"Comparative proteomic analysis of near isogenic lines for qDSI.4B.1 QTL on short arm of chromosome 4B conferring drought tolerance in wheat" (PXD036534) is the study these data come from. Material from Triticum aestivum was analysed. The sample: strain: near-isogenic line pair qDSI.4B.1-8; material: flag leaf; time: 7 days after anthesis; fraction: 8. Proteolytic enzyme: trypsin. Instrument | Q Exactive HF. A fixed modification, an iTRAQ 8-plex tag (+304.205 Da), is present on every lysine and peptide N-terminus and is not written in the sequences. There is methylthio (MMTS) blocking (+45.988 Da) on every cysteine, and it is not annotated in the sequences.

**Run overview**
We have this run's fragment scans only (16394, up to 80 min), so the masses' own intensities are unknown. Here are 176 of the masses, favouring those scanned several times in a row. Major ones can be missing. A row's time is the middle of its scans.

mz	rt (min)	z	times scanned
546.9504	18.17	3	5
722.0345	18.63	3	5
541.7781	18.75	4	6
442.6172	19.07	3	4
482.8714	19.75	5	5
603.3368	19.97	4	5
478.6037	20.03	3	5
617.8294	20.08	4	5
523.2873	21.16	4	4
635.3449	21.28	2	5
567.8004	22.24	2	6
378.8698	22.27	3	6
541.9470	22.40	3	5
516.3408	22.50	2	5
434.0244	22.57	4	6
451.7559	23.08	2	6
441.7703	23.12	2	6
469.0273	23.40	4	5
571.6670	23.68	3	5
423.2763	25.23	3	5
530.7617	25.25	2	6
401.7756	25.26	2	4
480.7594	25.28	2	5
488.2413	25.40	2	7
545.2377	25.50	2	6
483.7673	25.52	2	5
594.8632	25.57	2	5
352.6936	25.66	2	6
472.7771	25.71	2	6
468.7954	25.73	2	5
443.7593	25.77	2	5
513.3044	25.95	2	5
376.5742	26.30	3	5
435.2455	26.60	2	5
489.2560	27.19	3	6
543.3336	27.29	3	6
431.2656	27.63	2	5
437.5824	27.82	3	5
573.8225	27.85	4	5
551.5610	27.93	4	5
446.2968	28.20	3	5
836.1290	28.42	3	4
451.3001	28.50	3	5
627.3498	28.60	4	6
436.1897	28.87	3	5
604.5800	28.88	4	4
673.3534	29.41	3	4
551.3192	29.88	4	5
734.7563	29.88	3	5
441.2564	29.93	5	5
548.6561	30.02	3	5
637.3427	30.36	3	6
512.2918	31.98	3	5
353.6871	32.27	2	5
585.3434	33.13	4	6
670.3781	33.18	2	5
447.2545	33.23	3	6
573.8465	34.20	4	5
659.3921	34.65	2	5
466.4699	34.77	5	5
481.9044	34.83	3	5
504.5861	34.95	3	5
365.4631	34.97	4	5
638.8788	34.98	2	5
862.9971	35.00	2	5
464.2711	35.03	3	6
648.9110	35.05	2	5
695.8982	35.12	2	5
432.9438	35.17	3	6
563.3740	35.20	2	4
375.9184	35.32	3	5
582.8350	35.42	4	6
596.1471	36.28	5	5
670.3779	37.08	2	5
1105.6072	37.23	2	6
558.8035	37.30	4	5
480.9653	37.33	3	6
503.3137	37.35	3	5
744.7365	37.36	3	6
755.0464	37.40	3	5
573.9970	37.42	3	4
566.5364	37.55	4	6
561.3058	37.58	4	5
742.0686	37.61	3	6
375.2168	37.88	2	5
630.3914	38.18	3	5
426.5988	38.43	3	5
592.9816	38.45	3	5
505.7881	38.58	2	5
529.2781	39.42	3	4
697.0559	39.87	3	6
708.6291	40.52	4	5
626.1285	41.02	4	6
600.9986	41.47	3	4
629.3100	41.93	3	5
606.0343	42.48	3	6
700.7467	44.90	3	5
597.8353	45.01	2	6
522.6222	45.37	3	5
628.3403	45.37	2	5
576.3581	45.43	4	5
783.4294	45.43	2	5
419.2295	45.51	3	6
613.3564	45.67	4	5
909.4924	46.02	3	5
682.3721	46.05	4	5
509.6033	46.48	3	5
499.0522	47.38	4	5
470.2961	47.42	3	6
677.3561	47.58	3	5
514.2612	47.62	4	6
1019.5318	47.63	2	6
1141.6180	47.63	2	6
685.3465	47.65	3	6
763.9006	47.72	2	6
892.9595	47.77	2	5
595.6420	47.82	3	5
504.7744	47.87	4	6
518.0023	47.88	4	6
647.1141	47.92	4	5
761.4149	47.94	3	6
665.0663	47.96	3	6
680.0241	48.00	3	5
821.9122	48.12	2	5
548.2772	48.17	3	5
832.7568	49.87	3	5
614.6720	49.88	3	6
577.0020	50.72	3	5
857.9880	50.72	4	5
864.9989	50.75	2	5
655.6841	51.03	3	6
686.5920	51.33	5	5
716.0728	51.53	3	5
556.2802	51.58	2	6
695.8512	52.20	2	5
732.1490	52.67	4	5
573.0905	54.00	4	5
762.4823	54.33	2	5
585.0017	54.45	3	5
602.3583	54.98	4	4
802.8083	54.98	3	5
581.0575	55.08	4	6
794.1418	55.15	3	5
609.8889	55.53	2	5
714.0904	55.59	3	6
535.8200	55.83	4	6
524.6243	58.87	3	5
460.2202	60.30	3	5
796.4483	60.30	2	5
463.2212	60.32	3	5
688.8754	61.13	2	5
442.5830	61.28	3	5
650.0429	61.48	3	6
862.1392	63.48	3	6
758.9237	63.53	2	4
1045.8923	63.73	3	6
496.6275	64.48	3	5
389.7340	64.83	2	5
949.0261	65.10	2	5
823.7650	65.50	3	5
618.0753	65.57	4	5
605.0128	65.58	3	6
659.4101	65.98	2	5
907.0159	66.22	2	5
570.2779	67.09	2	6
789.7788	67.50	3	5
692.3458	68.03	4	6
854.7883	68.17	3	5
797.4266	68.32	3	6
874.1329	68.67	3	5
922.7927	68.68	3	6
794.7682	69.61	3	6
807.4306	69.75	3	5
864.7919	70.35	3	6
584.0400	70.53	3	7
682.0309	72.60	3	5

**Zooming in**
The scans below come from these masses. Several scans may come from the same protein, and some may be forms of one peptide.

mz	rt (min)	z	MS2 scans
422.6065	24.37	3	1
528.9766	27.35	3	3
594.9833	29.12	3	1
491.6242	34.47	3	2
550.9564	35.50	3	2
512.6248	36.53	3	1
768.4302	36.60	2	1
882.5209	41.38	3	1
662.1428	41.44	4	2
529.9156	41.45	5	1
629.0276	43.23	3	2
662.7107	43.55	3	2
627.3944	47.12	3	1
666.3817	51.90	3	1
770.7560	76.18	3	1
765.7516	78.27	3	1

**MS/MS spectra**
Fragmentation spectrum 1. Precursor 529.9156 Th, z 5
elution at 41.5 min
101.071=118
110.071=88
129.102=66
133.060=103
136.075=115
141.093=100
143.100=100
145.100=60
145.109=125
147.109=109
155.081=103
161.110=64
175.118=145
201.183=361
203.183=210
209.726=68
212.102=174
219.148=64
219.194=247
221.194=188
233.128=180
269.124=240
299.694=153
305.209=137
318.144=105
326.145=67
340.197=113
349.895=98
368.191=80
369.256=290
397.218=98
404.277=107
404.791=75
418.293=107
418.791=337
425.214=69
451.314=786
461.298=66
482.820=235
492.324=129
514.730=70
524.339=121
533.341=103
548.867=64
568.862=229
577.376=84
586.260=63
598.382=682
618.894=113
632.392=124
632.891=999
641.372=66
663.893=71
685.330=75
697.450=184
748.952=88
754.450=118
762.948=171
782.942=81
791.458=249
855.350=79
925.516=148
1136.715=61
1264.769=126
Top hit: KVQTAQPYGPGGGVVFK, probability 0.99
Protein: Photosystem II 10 kDa polypeptide, chloroplastic (CFC21_089996, A0A9R1LDD0)
Explained peaks:
ion	m/z
y1	451.314
y2	598.382
y2++	299.694
y3	697.450
b1++	369.256
b2++	418.791
b3++	482.820
b4++	533.341
b5	1136.715
b5++	568.862
b6	1264.769
b6++	632.891
b8++	762.948
b9++	791.458
b13++	925.516
b4-H2O++	524.339
b9-NH3++	782.942
internal-GP	155.081
internal-GPG	212.102
internal-GPGG	269.124
internal-PYG	318.144
internal-PGGGV	368.191
Q immonium	101.071
Y immonium	136.075
tag ion	305.209

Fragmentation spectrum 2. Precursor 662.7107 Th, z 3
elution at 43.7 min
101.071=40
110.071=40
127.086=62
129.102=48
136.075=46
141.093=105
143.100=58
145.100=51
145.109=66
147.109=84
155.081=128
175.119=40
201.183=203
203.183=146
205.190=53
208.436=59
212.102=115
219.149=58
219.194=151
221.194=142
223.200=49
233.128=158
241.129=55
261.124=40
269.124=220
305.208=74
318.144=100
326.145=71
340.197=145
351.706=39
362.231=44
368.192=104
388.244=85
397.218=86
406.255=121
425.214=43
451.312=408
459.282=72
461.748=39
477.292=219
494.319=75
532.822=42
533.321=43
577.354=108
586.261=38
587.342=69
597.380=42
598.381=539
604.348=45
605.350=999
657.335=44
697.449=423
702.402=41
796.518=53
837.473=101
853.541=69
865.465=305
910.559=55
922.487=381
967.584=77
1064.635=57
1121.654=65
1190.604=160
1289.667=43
Relative to scan 1, the neutral mass is about 659.43 Da lighter. Recurring here: scan 1's y1, y2 and y3. Moved by the same mass: that scan's b5 to 477.292 (b2 here), b6 to 605.350 (b3 here).
Top hit: TAQPYGPGGGVVFK, probability 0.99
Protein: Photosystem II 10 kDa polypeptide, chloroplastic (CFC21_089996, A0A9R1LDD0)
Explained peaks:
ion	m/z
y1	451.312
y2	598.381
y3	697.449
y4	796.518
y5	853.541
y6	910.559
y7	967.584
y8	1064.635
y8++	532.822
y9	1121.654
b1	406.255
b2	477.292
b3	605.350
b4	702.402
b5	865.465
b6	922.487
b10	1190.604
b11	1289.667
b2-H2O	459.282
b3-H2O	587.342
a3	577.354
a5	837.473
internal-GP-CO	127.086
internal-GP	155.081
internal-GPG	212.102
internal-PY-CO	233.128
internal-PY	261.124
internal-GPGG	269.124
internal-PYG	318.144
internal-PGGGV	368.192
Q immonium	101.071
Y immonium	136.075
tag ion	305.208
y8++ isotope	533.321

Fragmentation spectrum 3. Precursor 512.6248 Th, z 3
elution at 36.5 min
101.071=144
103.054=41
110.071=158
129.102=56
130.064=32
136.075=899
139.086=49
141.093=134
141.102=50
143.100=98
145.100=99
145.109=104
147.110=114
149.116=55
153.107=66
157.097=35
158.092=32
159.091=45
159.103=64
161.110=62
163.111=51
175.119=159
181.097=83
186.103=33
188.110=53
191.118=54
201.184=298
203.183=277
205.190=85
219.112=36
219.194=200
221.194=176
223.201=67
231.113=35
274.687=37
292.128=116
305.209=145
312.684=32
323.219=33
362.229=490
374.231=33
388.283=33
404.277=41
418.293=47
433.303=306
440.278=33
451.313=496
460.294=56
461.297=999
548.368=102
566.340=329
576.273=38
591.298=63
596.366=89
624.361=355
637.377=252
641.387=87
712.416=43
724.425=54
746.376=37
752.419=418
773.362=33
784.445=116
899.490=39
Top hit: GVYQFADK, probability 0.99
Protein: Photosystem II 10 kDa polypeptide, chloroplastic (CFC21_089996, A0A9R1LDD0)
Explained peaks:
ion	m/z
y1	451.313
y2	566.340
y3	637.377
y4	784.445
b1	362.229
b2	461.297
b3	624.361
b4	752.419
b5	899.490
a2	433.303
a3	596.366
a4	724.425
internal-FA-CO	191.118
internal-FA	219.112
internal-YQ	292.128
Q immonium	101.071
Y immonium	136.075
tag ion	305.209

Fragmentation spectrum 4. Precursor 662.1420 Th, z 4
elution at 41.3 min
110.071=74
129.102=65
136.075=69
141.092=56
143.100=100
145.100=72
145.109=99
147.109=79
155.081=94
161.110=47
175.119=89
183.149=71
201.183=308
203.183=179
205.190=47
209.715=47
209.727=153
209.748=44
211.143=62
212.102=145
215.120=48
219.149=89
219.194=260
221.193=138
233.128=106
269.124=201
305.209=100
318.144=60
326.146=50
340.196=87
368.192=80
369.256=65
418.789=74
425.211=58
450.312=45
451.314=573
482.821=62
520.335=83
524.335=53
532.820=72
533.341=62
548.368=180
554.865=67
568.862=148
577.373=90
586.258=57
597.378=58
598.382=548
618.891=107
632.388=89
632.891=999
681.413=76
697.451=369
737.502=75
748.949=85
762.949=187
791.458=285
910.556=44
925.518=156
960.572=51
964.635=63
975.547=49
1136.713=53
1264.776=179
The same neutral mass as scan 1, in a different charge state and at about the same time. Recurring here: scan 1's b6, b6++, b8++, b9++, b13++, y1, y2 and y3.
Top hit: KVQTAQPYGPGGGVVFK, probability 0.99
Protein: Photosystem II 10 kDa polypeptide, chloroplastic (CFC21_089996, A0A9R1LDD0)
Explained peaks:
ion	m/z
y1	451.314
y2	598.382
y3	697.451
y6	910.556
y8++	532.820
b1	737.502
b1++	369.256
b2++	418.789
b3	964.635
b3++	482.821
b4++	533.341
b5	1136.713
b5++	568.862
b6	1264.776
b6++	632.891
b7++	681.413
b8++	762.949
b9++	791.458
b13++	925.518
b4-H2O++	524.335
internal-GP	155.081
internal-GPG	212.102
internal-GPGG	269.124
internal-PYG	318.144
internal-PGGGV	368.192
Y immonium	136.075
tag ion	305.209

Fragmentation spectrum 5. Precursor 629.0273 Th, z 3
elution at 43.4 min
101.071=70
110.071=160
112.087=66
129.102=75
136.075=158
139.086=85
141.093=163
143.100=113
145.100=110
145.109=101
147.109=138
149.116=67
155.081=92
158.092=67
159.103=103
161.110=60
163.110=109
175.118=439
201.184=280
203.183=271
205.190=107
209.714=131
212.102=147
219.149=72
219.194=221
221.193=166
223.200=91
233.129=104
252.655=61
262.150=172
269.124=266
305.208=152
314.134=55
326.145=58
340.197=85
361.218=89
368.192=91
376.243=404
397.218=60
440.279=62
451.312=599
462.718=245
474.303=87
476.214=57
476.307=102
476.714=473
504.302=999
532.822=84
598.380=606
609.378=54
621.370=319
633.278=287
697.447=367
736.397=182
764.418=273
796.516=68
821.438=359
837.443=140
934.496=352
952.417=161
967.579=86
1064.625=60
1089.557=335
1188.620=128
Against scan 2, the neutral mass is about 101.05 Da lighter. The peaks in common include that scan's y1, y2, y3, y4, y7, y8 and y8++. Shifted by that mass: that scan's b2 to 376.243 (b1 here), b3 to 504.302 (b2 here), b5 to 764.418 (b4 here), b6 to 821.438 (b5 here), b10 to 1089.557 (b9 here).
Top hit: AQPYGPGGGVVFK, probability 0.99
Protein: Photosystem II 10 kDa polypeptide, chloroplastic (CFC21_089996, A0A9R1LDD0)
Explained peaks:
ion	m/z
y1	451.312
y2	598.380
y3	697.447
y4	796.516
y7	967.579
y8	1064.625
y8++	532.822
b1	376.243
b2	504.302
b4	764.418
b5	821.438
b9	1089.557
b10	1188.620
a2	476.307
internal-GPG	212.102
internal-GPGG	269.124
internal-PGGGV	368.192
Q immonium	101.071
Y immonium	136.075
tag ion	305.208

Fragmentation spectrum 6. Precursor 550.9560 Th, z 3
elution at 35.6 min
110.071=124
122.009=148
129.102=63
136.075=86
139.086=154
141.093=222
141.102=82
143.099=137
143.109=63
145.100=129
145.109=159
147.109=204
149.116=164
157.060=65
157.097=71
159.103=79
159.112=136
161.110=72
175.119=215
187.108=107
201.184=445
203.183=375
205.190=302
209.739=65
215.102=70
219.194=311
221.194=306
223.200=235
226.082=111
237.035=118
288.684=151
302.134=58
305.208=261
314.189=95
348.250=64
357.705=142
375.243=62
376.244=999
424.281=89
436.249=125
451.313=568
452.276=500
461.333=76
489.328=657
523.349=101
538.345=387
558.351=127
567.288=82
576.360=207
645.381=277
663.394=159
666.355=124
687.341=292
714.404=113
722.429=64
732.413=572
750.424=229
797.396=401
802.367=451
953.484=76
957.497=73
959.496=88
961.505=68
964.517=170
Top hit: AISSSVDCSK, probability 0.90
Protein: Non-specific lipid-transfer protein (ltp9.2d, Q2PCC1)
Explained peaks:
ion	m/z
y1	451.313
y2	538.345
y3	687.341
y4	802.367
b1	376.244
b2	489.328
b3	576.360
b4	663.394
b5	750.424
b7	964.517
b3-H2O	558.351
b4-H2O	645.381
b5-H2O	732.413
a1	348.250
a2	461.333
a5	722.429
internal-SV-CO	159.112
internal-SV	187.108
internal-VD	215.102
internal-CS	237.035
internal-SVD	302.134
tag ion	305.208

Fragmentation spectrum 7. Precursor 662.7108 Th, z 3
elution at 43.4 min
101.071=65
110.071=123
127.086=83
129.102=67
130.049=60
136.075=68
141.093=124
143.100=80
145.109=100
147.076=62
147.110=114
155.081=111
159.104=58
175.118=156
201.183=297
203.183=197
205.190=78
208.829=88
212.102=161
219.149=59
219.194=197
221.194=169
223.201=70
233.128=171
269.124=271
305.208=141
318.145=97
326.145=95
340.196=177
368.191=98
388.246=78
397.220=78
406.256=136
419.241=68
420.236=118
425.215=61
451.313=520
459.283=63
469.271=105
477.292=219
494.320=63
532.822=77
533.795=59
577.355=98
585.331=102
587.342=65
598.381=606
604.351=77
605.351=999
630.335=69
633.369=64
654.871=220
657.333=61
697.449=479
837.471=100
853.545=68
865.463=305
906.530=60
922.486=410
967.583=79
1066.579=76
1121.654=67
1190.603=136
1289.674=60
Same precursor as scan 2 and at about the same time. Shared peaks include that scan's b11, y1, y2, y3, y5, y7, y8++ and y9.
Top hit: TAQPYGPGGGVVFK, probability 0.99
Protein: Photosystem II 10 kDa polypeptide, chloroplastic (CFC21_089996, A0A9R1LDD0)
Explained peaks:
ion	m/z
y1	451.313
y2	598.381
y3	697.449
y5	853.545
y7	967.583
y8++	532.822
y9	1121.654
b1	406.256
b2	477.292
b3	605.351
b5	865.463
b6	922.486
b10	1190.603
b11	1289.674
b2-H2O	459.283
b3-H2O	587.342
a3	577.355
a5	837.471
internal-GP-CO	127.086
internal-GP	155.081
internal-GPG	212.102
internal-GPGG	269.124
internal-PYG	318.145
internal-PGGGV	368.191
Q immonium	101.071
Y immonium	136.075
tag ion	305.208

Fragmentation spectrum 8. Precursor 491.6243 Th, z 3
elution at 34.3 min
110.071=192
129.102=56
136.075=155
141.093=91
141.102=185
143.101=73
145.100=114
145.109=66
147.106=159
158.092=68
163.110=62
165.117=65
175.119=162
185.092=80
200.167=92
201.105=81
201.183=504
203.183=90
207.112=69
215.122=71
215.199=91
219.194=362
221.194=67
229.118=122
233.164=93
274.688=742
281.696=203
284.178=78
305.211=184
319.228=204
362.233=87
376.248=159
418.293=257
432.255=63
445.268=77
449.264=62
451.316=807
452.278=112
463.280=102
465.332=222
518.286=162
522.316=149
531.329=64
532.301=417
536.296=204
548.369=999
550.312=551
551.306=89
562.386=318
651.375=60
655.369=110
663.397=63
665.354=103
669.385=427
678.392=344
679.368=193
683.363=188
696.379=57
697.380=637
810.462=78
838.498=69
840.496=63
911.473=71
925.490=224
Top hit: ASSFVEPK, probability 0.99
Protein: Succinate dehydrogenase subunit 3-1, mitochondrial (LOC123188416, A0A3B6AX25)
Explained peaks:
ion	m/z
y1	451.316
y2	548.369
y2++	274.688
b1	376.248
b2	463.280
b3	550.312
b4	697.380
b6	925.490
b2-H2O	445.268
b3-H2O	532.301
b4-H2O	679.368
a3	522.316
a4	669.385
internal-VE	229.118
tag ion	305.211

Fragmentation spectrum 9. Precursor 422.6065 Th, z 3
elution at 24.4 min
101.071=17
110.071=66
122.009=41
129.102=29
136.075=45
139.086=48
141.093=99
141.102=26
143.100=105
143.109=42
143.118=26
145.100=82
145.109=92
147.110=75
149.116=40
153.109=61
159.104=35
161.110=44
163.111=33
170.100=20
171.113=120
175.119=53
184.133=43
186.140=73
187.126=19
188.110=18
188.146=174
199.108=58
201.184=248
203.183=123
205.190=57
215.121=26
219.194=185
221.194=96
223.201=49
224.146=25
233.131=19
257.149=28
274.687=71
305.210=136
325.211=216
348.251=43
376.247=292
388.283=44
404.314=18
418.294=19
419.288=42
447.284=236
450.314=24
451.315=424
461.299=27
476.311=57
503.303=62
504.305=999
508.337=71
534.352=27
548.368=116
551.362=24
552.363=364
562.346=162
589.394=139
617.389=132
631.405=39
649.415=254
Top hit: AAGIPTK, probability 0.98
Protein: Non-specific lipid-transfer protein (ltp9.2d, Q2PCC1)
Explained peaks:
ion	m/z
y1	451.315
y2	552.363
y3	649.415
y3++	325.211
b1	376.247
b2	447.284
b3	504.305
b4	617.389
y2-H2O	534.352
y3-H2O	631.405
a1	348.251
a2	419.288
a3	476.311
a4	589.394
internal-GI-CO	143.118
internal-GI	171.113
internal-PT	199.108
tag ion	305.210

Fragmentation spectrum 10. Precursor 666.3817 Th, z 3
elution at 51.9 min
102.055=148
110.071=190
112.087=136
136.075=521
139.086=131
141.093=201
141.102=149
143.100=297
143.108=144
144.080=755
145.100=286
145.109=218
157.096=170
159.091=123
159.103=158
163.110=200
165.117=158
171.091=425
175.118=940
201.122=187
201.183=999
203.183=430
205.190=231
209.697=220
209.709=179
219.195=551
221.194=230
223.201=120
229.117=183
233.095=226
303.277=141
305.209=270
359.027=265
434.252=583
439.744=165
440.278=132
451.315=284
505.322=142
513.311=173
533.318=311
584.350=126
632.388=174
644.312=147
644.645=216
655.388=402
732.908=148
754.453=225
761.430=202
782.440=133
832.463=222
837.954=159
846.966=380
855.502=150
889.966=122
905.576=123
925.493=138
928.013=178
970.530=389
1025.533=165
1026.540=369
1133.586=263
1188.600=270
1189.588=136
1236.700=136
Top hit: EVVEAMEGQLKR, probability 0.99
Protein: Mitochondrial ATP synthase (LOC123132042, A0A3B6NLE4)
Explained peaks:
ion	m/z
y1	175.118
y5	905.576
y8	1236.700
y10++	732.908
y11++	782.440
b1	434.252
b2	533.318
b3	632.388
b4	761.430
b5	832.463
a2	505.322
E immonium	102.055
R-NH3 immonium	112.087
tag ion	305.209

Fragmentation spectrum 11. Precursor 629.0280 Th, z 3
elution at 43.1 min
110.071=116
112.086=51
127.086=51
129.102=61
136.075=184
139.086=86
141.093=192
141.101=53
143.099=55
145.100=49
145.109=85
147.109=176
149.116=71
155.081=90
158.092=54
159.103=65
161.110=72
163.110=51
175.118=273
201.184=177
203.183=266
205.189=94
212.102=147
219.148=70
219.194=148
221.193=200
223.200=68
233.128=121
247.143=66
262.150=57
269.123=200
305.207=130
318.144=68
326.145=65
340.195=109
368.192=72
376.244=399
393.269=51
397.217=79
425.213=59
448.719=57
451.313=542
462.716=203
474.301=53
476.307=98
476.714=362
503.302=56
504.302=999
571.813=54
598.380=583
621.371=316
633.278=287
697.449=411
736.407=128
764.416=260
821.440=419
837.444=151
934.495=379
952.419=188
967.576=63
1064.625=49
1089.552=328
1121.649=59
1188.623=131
Same precursor as scan 5 and at about the same time. The peaks in common include that scan's b5, b9, b10, y1, y2, y3, y7 and y8.
Top hit: AQPYGPGGGVVFK, probability 0.99
Protein: Photosystem II 10 kDa polypeptide, chloroplastic (CFC21_089996, A0A9R1LDD0)
Explained peaks:
ion	m/z
y1	451.313
y2	598.380
y3	697.449
y7	967.576
y8	1064.625
y9	1121.649
b1	376.244
b2	504.302
b4	764.416
b5	821.440
b9	1089.552
b10	1188.623
a2	476.307
internal-GP-CO	127.086
internal-GP	155.081
internal-GPG	212.102
internal-VF-CO	219.148
internal-VF	247.143
internal-GPGG	269.123
internal-PYG	318.144
Y immonium	136.075
tag ion	305.207

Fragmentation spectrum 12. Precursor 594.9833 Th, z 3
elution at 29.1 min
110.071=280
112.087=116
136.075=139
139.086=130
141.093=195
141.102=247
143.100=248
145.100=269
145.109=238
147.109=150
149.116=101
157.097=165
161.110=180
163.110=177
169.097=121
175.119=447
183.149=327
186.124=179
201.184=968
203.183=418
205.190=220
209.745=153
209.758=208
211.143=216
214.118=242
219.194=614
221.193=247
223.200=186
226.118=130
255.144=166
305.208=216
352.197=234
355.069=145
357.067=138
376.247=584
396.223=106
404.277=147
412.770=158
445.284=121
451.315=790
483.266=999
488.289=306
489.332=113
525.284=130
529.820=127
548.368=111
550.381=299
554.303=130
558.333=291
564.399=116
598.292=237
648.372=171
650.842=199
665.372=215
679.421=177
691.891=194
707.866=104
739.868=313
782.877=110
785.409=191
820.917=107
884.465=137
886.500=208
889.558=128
Top hit: ALCKDDGGPPR, probability 0.75; else something unlisted, probability 0.25
Protein: Serine aminopeptidase S33 domain-containing protein (LOC123180996, A0A3B5ZS00), if the peptide is right
Explained peaks:
ion	m/z
y1	175.119
y5	483.266
y6	598.292
b1	376.247
b2	489.332
b6++	650.842
b8++	707.866
y2-NH3	255.144
y3-NH3	352.197
R-NH3 immonium	112.087

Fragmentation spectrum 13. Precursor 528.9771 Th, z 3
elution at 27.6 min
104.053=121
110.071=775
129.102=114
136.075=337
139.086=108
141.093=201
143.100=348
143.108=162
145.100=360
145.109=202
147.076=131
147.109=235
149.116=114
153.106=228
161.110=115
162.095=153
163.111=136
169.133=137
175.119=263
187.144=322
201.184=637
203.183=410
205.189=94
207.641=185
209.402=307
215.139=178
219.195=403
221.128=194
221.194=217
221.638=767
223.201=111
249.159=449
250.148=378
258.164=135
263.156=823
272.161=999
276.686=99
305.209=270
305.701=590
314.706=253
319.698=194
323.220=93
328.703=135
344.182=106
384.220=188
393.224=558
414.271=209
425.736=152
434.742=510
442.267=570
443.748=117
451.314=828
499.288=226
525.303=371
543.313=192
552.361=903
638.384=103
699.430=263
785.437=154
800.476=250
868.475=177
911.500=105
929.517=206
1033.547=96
Top hit: HTIETFTK, probability 0.99
Protein: Mitochondrial ATP synthase (LOC123132042, A0A3B6NLE4)
Explained peaks:
ion	m/z
y1	451.314
y2	552.361
y2++	276.686
y3	699.430
y4	800.476
y5	929.517
b1	442.267
b1++	221.638
b2	543.313
b2++	272.161
b3++	328.703
b4	785.437
b4++	393.224
b5++	443.748
b6	1033.547
y5-H2O	911.500
b2-H2O	525.303
b2-H2O++	263.156
b3-H2O	638.384
b3-H2O++	319.698
b4-H2O++	384.220
b5-H2O	868.475
b5-H2O++	434.742
a1	414.271
internal-TI-CO	187.144
internal-TI	215.139
internal-TIE	344.182
H immonium	110.071
tag ion	305.209

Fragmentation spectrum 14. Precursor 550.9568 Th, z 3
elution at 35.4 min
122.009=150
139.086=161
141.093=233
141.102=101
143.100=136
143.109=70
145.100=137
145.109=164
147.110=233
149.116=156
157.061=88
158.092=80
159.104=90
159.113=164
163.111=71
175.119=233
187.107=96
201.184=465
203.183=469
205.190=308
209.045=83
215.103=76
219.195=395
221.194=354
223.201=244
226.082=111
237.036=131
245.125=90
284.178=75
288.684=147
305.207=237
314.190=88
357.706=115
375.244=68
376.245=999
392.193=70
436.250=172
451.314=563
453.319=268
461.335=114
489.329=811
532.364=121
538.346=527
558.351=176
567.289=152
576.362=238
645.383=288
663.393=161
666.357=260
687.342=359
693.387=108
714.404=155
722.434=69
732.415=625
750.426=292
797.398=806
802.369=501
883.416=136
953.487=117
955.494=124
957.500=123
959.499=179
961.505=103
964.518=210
Same precursor as scan 6 and at about the same time. The peaks in common include that scan's b3, b4, b5, b7, y1, y2, y3 and y4.
Top hit: AISSSVDCSK, probability 0.99
Protein: Non-specific lipid-transfer protein (ltp9.2d, Q2PCC1)
Explained peaks:
ion	m/z
y1	451.314
y2	538.346
y3	687.342
y4	802.369
b1	376.245
b2	489.329
b3	576.362
b4	663.393
b5	750.426
b7	964.518
b3-H2O	558.351
b4-H2O	645.383
b5-H2O	732.415
a2	461.335
a5	722.434
internal-SV-CO	159.113
internal-SV	187.107
internal-VD	215.103
internal-CS	237.036

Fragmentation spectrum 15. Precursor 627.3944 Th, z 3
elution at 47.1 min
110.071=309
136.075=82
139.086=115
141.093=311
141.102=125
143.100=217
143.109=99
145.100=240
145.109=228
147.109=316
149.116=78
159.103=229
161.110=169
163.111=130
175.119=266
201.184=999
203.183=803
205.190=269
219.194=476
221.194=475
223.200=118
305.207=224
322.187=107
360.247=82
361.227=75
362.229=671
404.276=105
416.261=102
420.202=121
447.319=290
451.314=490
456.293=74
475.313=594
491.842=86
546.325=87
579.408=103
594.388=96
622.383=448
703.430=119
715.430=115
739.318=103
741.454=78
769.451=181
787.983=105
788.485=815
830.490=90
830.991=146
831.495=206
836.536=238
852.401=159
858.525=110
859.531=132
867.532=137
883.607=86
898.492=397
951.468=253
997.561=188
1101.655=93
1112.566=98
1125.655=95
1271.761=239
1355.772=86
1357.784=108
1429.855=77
Top hit: GIFFEVKK, probability 0.99
Protein: Mitochondrial ATP synthase (LOC123132042, A0A3B6NLE4)
Explained peaks:
ion	m/z
y1	451.314
y2	883.607
y3++	491.842
y6++	703.430
b1	362.229
b2	475.313
b3	622.383
b4	769.451
b5	898.492
b6	997.561
b7	1429.855
b7++	715.430
a2	447.319
a3	594.388
a4	741.454
tag ion	305.207

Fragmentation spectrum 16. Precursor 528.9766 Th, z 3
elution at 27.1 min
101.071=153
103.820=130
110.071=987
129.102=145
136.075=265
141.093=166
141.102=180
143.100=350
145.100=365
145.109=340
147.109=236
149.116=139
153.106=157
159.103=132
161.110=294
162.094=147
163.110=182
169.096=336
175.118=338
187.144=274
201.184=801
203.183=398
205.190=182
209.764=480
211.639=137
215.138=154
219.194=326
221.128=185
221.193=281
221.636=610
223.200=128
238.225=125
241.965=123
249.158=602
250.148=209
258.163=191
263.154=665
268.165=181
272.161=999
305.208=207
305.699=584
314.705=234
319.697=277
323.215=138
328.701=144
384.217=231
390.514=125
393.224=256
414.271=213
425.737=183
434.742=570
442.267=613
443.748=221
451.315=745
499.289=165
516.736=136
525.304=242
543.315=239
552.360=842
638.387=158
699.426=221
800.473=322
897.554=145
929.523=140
The same precursor as scan 13. Shared peaks include that scan's b3++, b4++, b5++, y1, y2, y3, y4 and y5.
Top hit: HTIETFTK, probability 0.99
Protein: Mitochondrial ATP synthase (LOC123132042, A0A3B6NLE4)
Explained peaks:
ion	m/z
y1	451.315
y2	552.360
y3	699.426
y4	800.473
y5	929.523
b1	442.267
b1++	221.636
b2	543.315
b2++	272.161
b3++	328.701
b4++	393.224
b5++	443.748
b2-H2O	525.304
b2-H2O++	263.154
b3-H2O	638.387
b3-H2O++	319.697
b4-H2O++	384.217
b5-H2O++	434.742
a1	414.271
internal-TI-CO	187.144
internal-TI	215.138
H immonium	110.071
tag ion	305.208

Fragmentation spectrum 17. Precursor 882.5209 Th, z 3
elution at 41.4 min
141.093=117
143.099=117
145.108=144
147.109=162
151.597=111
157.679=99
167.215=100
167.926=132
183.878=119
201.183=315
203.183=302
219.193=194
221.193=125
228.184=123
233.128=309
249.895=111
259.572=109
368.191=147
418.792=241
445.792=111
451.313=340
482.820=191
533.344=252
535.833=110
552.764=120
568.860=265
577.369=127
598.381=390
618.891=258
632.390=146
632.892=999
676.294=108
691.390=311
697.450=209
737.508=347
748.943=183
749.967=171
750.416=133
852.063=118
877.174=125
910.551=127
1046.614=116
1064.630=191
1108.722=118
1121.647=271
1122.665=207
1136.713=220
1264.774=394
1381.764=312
The same neutral mass as scan 1, in a different charge state and at about the same time. Recurring here: scan 1's b4++, b5, b5++, b6, b6++, y1, y2 and y3.
Top hit: KVQTAQPYGPGGGVVFK, probability 0.99
Protein: Photosystem II 10 kDa polypeptide, chloroplastic (CFC21_089996, A0A9R1LDD0)
Explained peaks:
ion	m/z
y1	451.313
y2	598.381
y3	697.450
y6	910.551
y8	1064.630
y9	1121.647
y11	1381.764
y11++	691.390
b1	737.508
b2++	418.792
b3++	482.820
b4++	533.344
b5	1136.713
b5++	568.860
b6	1264.774
b6++	632.892
a5	1108.722
internal-PGGGV	368.191

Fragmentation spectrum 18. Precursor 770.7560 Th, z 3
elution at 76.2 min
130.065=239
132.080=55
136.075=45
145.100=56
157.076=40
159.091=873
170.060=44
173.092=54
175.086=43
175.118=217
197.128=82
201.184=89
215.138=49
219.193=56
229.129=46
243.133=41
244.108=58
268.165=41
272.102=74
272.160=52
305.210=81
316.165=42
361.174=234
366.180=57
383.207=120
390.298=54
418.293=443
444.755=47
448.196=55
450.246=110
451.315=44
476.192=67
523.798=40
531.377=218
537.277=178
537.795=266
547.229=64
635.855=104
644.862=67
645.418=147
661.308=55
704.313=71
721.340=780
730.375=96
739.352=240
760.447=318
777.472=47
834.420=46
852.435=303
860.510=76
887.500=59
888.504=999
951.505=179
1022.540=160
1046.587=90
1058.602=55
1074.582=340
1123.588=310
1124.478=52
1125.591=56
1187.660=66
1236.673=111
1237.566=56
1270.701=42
Top hit: LLNDQWLTAVLW(ox)SGFAR, probability 0.90
Protein: H(+)-transporting two-sector ATPase (CFC21_011086, A0A9R1DM56)
Explained peaks:
ion	m/z
y1	175.118
y4	450.246
y5	537.277
y6	739.352
y7	852.435
y8	951.505
y9	1022.540
y10	1123.588
y11	1236.673
b1	418.293
b2	531.377
b3	645.418
b4	760.447
b5	888.504
b6	1074.582
b7	1187.660
y2-NH3	229.129
y6-H2O	721.340
y6-H2O++	361.174
y7-H2O	834.420
b8-H2O	1270.701
a1	390.298
a5	860.510
a6	1046.587
internal-TA	173.092
internal-LT-H2O	197.128
internal-LT	215.138
internal-TAV	272.160
internal-LW(ox)	316.165
W immonium	159.091
tag ion	305.210

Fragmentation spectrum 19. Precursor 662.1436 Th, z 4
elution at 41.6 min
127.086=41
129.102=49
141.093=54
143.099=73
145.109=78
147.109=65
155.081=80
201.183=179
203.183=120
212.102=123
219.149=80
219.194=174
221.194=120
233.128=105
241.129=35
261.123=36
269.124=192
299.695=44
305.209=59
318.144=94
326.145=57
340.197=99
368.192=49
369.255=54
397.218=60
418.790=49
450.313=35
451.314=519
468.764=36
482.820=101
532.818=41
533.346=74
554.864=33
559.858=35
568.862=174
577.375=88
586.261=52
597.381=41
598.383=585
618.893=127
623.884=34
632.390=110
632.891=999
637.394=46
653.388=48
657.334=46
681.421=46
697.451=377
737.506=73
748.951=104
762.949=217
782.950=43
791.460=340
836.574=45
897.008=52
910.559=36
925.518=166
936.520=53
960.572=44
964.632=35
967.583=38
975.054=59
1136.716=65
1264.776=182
Same neutral mass as scan 1, in a different charge state and at about the same time. Shared peaks include that scan's b6++, b8++, b9++, b13++, y1, y2, y2++ and y3.
Top hit: KVQTAQPYGPGGGVVFK, probability 0.99
Protein: Photosystem II 10 kDa polypeptide, chloroplastic (CFC21_089996, A0A9R1LDD0)
Explained peaks:
ion	m/z
y1	451.314
y2	598.383
y2++	299.695
y3	697.451
y6	910.559
y7	967.583
y8++	532.818
b1	737.506
b1++	369.255
b2	836.574
b2++	418.790
b3	964.632
b3++	482.820
b4++	533.346
b5	1136.716
b5++	568.862
b6	1264.776
b6++	632.891
b7++	681.421
b8++	762.949
b9++	791.460
b12++	897.008
b13++	925.518
b14++	975.054
b5-H2O++	559.858
b6-H2O++	623.884
b9-NH3++	782.950
internal-GP-CO	127.086
internal-GP	155.081
internal-GPG	212.102
internal-PY-CO	233.128
internal-PY	261.123
internal-GPGG	269.124
internal-PYG	318.144
internal-PGGGV	368.192
tag ion	305.209

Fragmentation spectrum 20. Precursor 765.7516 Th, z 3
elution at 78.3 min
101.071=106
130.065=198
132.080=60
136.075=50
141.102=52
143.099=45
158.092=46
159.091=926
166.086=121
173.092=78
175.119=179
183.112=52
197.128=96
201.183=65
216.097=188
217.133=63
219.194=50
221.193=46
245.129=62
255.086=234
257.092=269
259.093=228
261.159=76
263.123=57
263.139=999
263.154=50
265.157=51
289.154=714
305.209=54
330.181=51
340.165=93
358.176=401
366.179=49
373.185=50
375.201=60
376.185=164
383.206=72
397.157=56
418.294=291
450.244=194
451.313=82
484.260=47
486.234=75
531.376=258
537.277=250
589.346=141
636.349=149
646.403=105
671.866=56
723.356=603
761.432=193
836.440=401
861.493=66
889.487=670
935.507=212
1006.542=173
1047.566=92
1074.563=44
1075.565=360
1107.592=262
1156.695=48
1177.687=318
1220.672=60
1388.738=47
Compared with scan 18, the neutral mass is about 15.01 Da lighter. Recurring here: scan 18's b1, b2, y1, y4 and y5.
Top hit: LLN(deam)DQWLTAVLWSGFAR, probability 0.99
Protein: H(+)-transporting two-sector ATPase (CFC21_011086, A0A9R1DM56)
Explained peaks:
ion	m/z
y1	175.119
y4	450.244
y5	537.277
y6	723.356
y7	836.440
y8	935.507
y9	1006.542
y10	1107.592
y11	1220.672
b1	418.294
b2	531.376
b3	646.403
b4	761.432
b5	889.487
b6	1075.565
y1-NH3	158.092
y12-H2O	1388.738
a5	861.493
internal-TA	173.092
Q immonium	101.071
W immonium	159.091
tag ion	305.209

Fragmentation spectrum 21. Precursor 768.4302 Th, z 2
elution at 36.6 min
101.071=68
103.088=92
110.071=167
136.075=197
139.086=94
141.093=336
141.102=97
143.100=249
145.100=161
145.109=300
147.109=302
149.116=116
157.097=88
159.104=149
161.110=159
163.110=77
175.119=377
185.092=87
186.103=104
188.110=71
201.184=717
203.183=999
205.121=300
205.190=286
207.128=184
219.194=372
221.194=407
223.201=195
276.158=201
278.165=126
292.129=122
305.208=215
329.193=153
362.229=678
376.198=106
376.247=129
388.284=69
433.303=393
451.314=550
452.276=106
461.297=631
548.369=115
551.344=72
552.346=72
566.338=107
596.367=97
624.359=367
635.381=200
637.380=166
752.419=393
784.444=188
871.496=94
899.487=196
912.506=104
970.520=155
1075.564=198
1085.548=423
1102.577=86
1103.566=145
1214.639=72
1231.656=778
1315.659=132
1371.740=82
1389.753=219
Same neutral mass as scan 3, at another charge and at about the same time. The peaks in common include scan 3's b2, b3, b4, b5, y1, y2, y3 and y4.
Top hit: GVYQFADK, probability 0.90
Protein: Photosystem II 10 kDa polypeptide, chloroplastic (CFC21_089996, A0A9R1LDD0)
Explained peaks:
ion	m/z
y1	451.314
y2	566.338
y3	637.380
y4	784.444
y5	912.506
y6	1075.564
b1	362.229
b2	461.297
b3	624.359
b4	752.419
b5	899.487
b6	970.520
b7	1085.548
a2	433.303
a3	596.367
a5	871.496
Q immonium	101.071
Y immonium	136.075
tag ion	305.208

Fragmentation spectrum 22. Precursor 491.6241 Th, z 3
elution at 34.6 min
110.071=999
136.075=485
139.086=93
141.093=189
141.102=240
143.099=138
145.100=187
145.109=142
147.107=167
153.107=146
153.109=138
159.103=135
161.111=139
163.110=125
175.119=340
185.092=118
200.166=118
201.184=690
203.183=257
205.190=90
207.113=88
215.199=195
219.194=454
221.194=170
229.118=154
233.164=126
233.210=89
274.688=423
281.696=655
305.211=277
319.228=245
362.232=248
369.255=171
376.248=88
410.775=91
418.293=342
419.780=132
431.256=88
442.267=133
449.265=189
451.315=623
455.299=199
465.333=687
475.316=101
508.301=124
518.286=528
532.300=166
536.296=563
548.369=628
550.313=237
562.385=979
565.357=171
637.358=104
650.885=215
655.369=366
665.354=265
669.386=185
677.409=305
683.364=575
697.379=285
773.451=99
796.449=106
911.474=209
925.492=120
Same precursor as scan 8 and at about the same time. The peaks in common include scan 8's b1, b3, b4, b6, y1, y2 and y2++.
Top hit: ASSFVEPK, probability 0.99
Protein: Succinate dehydrogenase subunit 3-1, mitochondrial (LOC123188416, A0A3B6AX25)
Explained peaks:
ion	m/z
y1	451.315
y2	548.369
y2++	274.688
y3	677.409
b1	376.248
b3	550.313
b4	697.379
b5	796.449
b6	925.492
b3-H2O	532.300
a4	669.386
tag ion	305.211

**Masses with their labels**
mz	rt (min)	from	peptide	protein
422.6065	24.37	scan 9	AAGIPTK	ltp9.2d
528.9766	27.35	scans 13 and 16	HTIETFTK	Mitochondrial ATP synthase (A0A3B6NLE4)
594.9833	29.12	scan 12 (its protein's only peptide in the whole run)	ALCKDDGGPPR (uncertain)	Serine aminopeptidase S33 domain-containing protein (A0A3B5ZS00), if the peptide is right (rests on one peptide)
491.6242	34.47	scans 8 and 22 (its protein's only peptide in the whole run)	ASSFVEPK	Succinate dehydrogenase subunit 3-1, mitochondrial (A0A3B6AX25) (rests on one peptide)
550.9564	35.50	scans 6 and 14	AISSSVDCSK	ltp9.2d
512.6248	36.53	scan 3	GVYQFADK	Photosystem II 10 kDa polypeptide, chloroplastic (A0A9R1LDD0)
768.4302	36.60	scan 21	GVYQFADK	Photosystem II 10 kDa polypeptide, chloroplastic (A0A9R1LDD0)
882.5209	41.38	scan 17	KVQTAQPYGPGGGVVFK	Photosystem II 10 kDa polypeptide, chloroplastic (A0A9R1LDD0)
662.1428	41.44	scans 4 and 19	KVQTAQPYGPGGGVVFK	Photosystem II 10 kDa polypeptide, chloroplastic (A0A9R1LDD0)
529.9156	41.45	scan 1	KVQTAQPYGPGGGVVFK	Photosystem II 10 kDa polypeptide, chloroplastic (A0A9R1LDD0)
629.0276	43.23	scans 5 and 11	AQPYGPGGGVVFK	Photosystem II 10 kDa polypeptide, chloroplastic (A0A9R1LDD0)
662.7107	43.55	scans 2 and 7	TAQPYGPGGGVVFK	Photosystem II 10 kDa polypeptide, chloroplastic (A0A9R1LDD0)
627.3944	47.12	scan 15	GIFFEVKK	Mitochondrial ATP synthase (A0A3B6NLE4)
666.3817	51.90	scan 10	EVVEAMEGQLKR	Mitochondrial ATP synthase (A0A3B6NLE4)
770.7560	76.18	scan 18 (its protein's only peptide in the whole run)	LLNDQWLTAVLW(ox)SGFAR	H(+)-transporting two-sector ATPase (A0A9R1DM56) (rests on one peptide)
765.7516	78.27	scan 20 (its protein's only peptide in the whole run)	LLN(deam)DQWLTAVLWSGFAR	H(+)-transporting two-sector ATPase (A0A9R1DM56) (rests on one peptide)

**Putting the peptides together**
- Scans 1, 2, 3, 4, 5, 7, 11, 17, 19 and 21: 4 peptides of Photosystem II 10 kDa polypeptide, chloroplastic (CFC21_089996, A0A9R1LDD0). These scans cover residues 46-62 and 76-83 of its 140 residues.
- Scans 6, 9 and 14: 2 peptides of Non-specific lipid-transfer protein (ltp9.2d, Q2PCC1). These scans cover residues 90-96 and 104-113 of its 115 residues.
- Scans 10, 13, 15 and 16: 3 peptides of Mitochondrial ATP synthase (LOC123132042, A0A3B6NLE4). These scans cover residues 47-54, 103-110 and 207-218 of its 238 residues.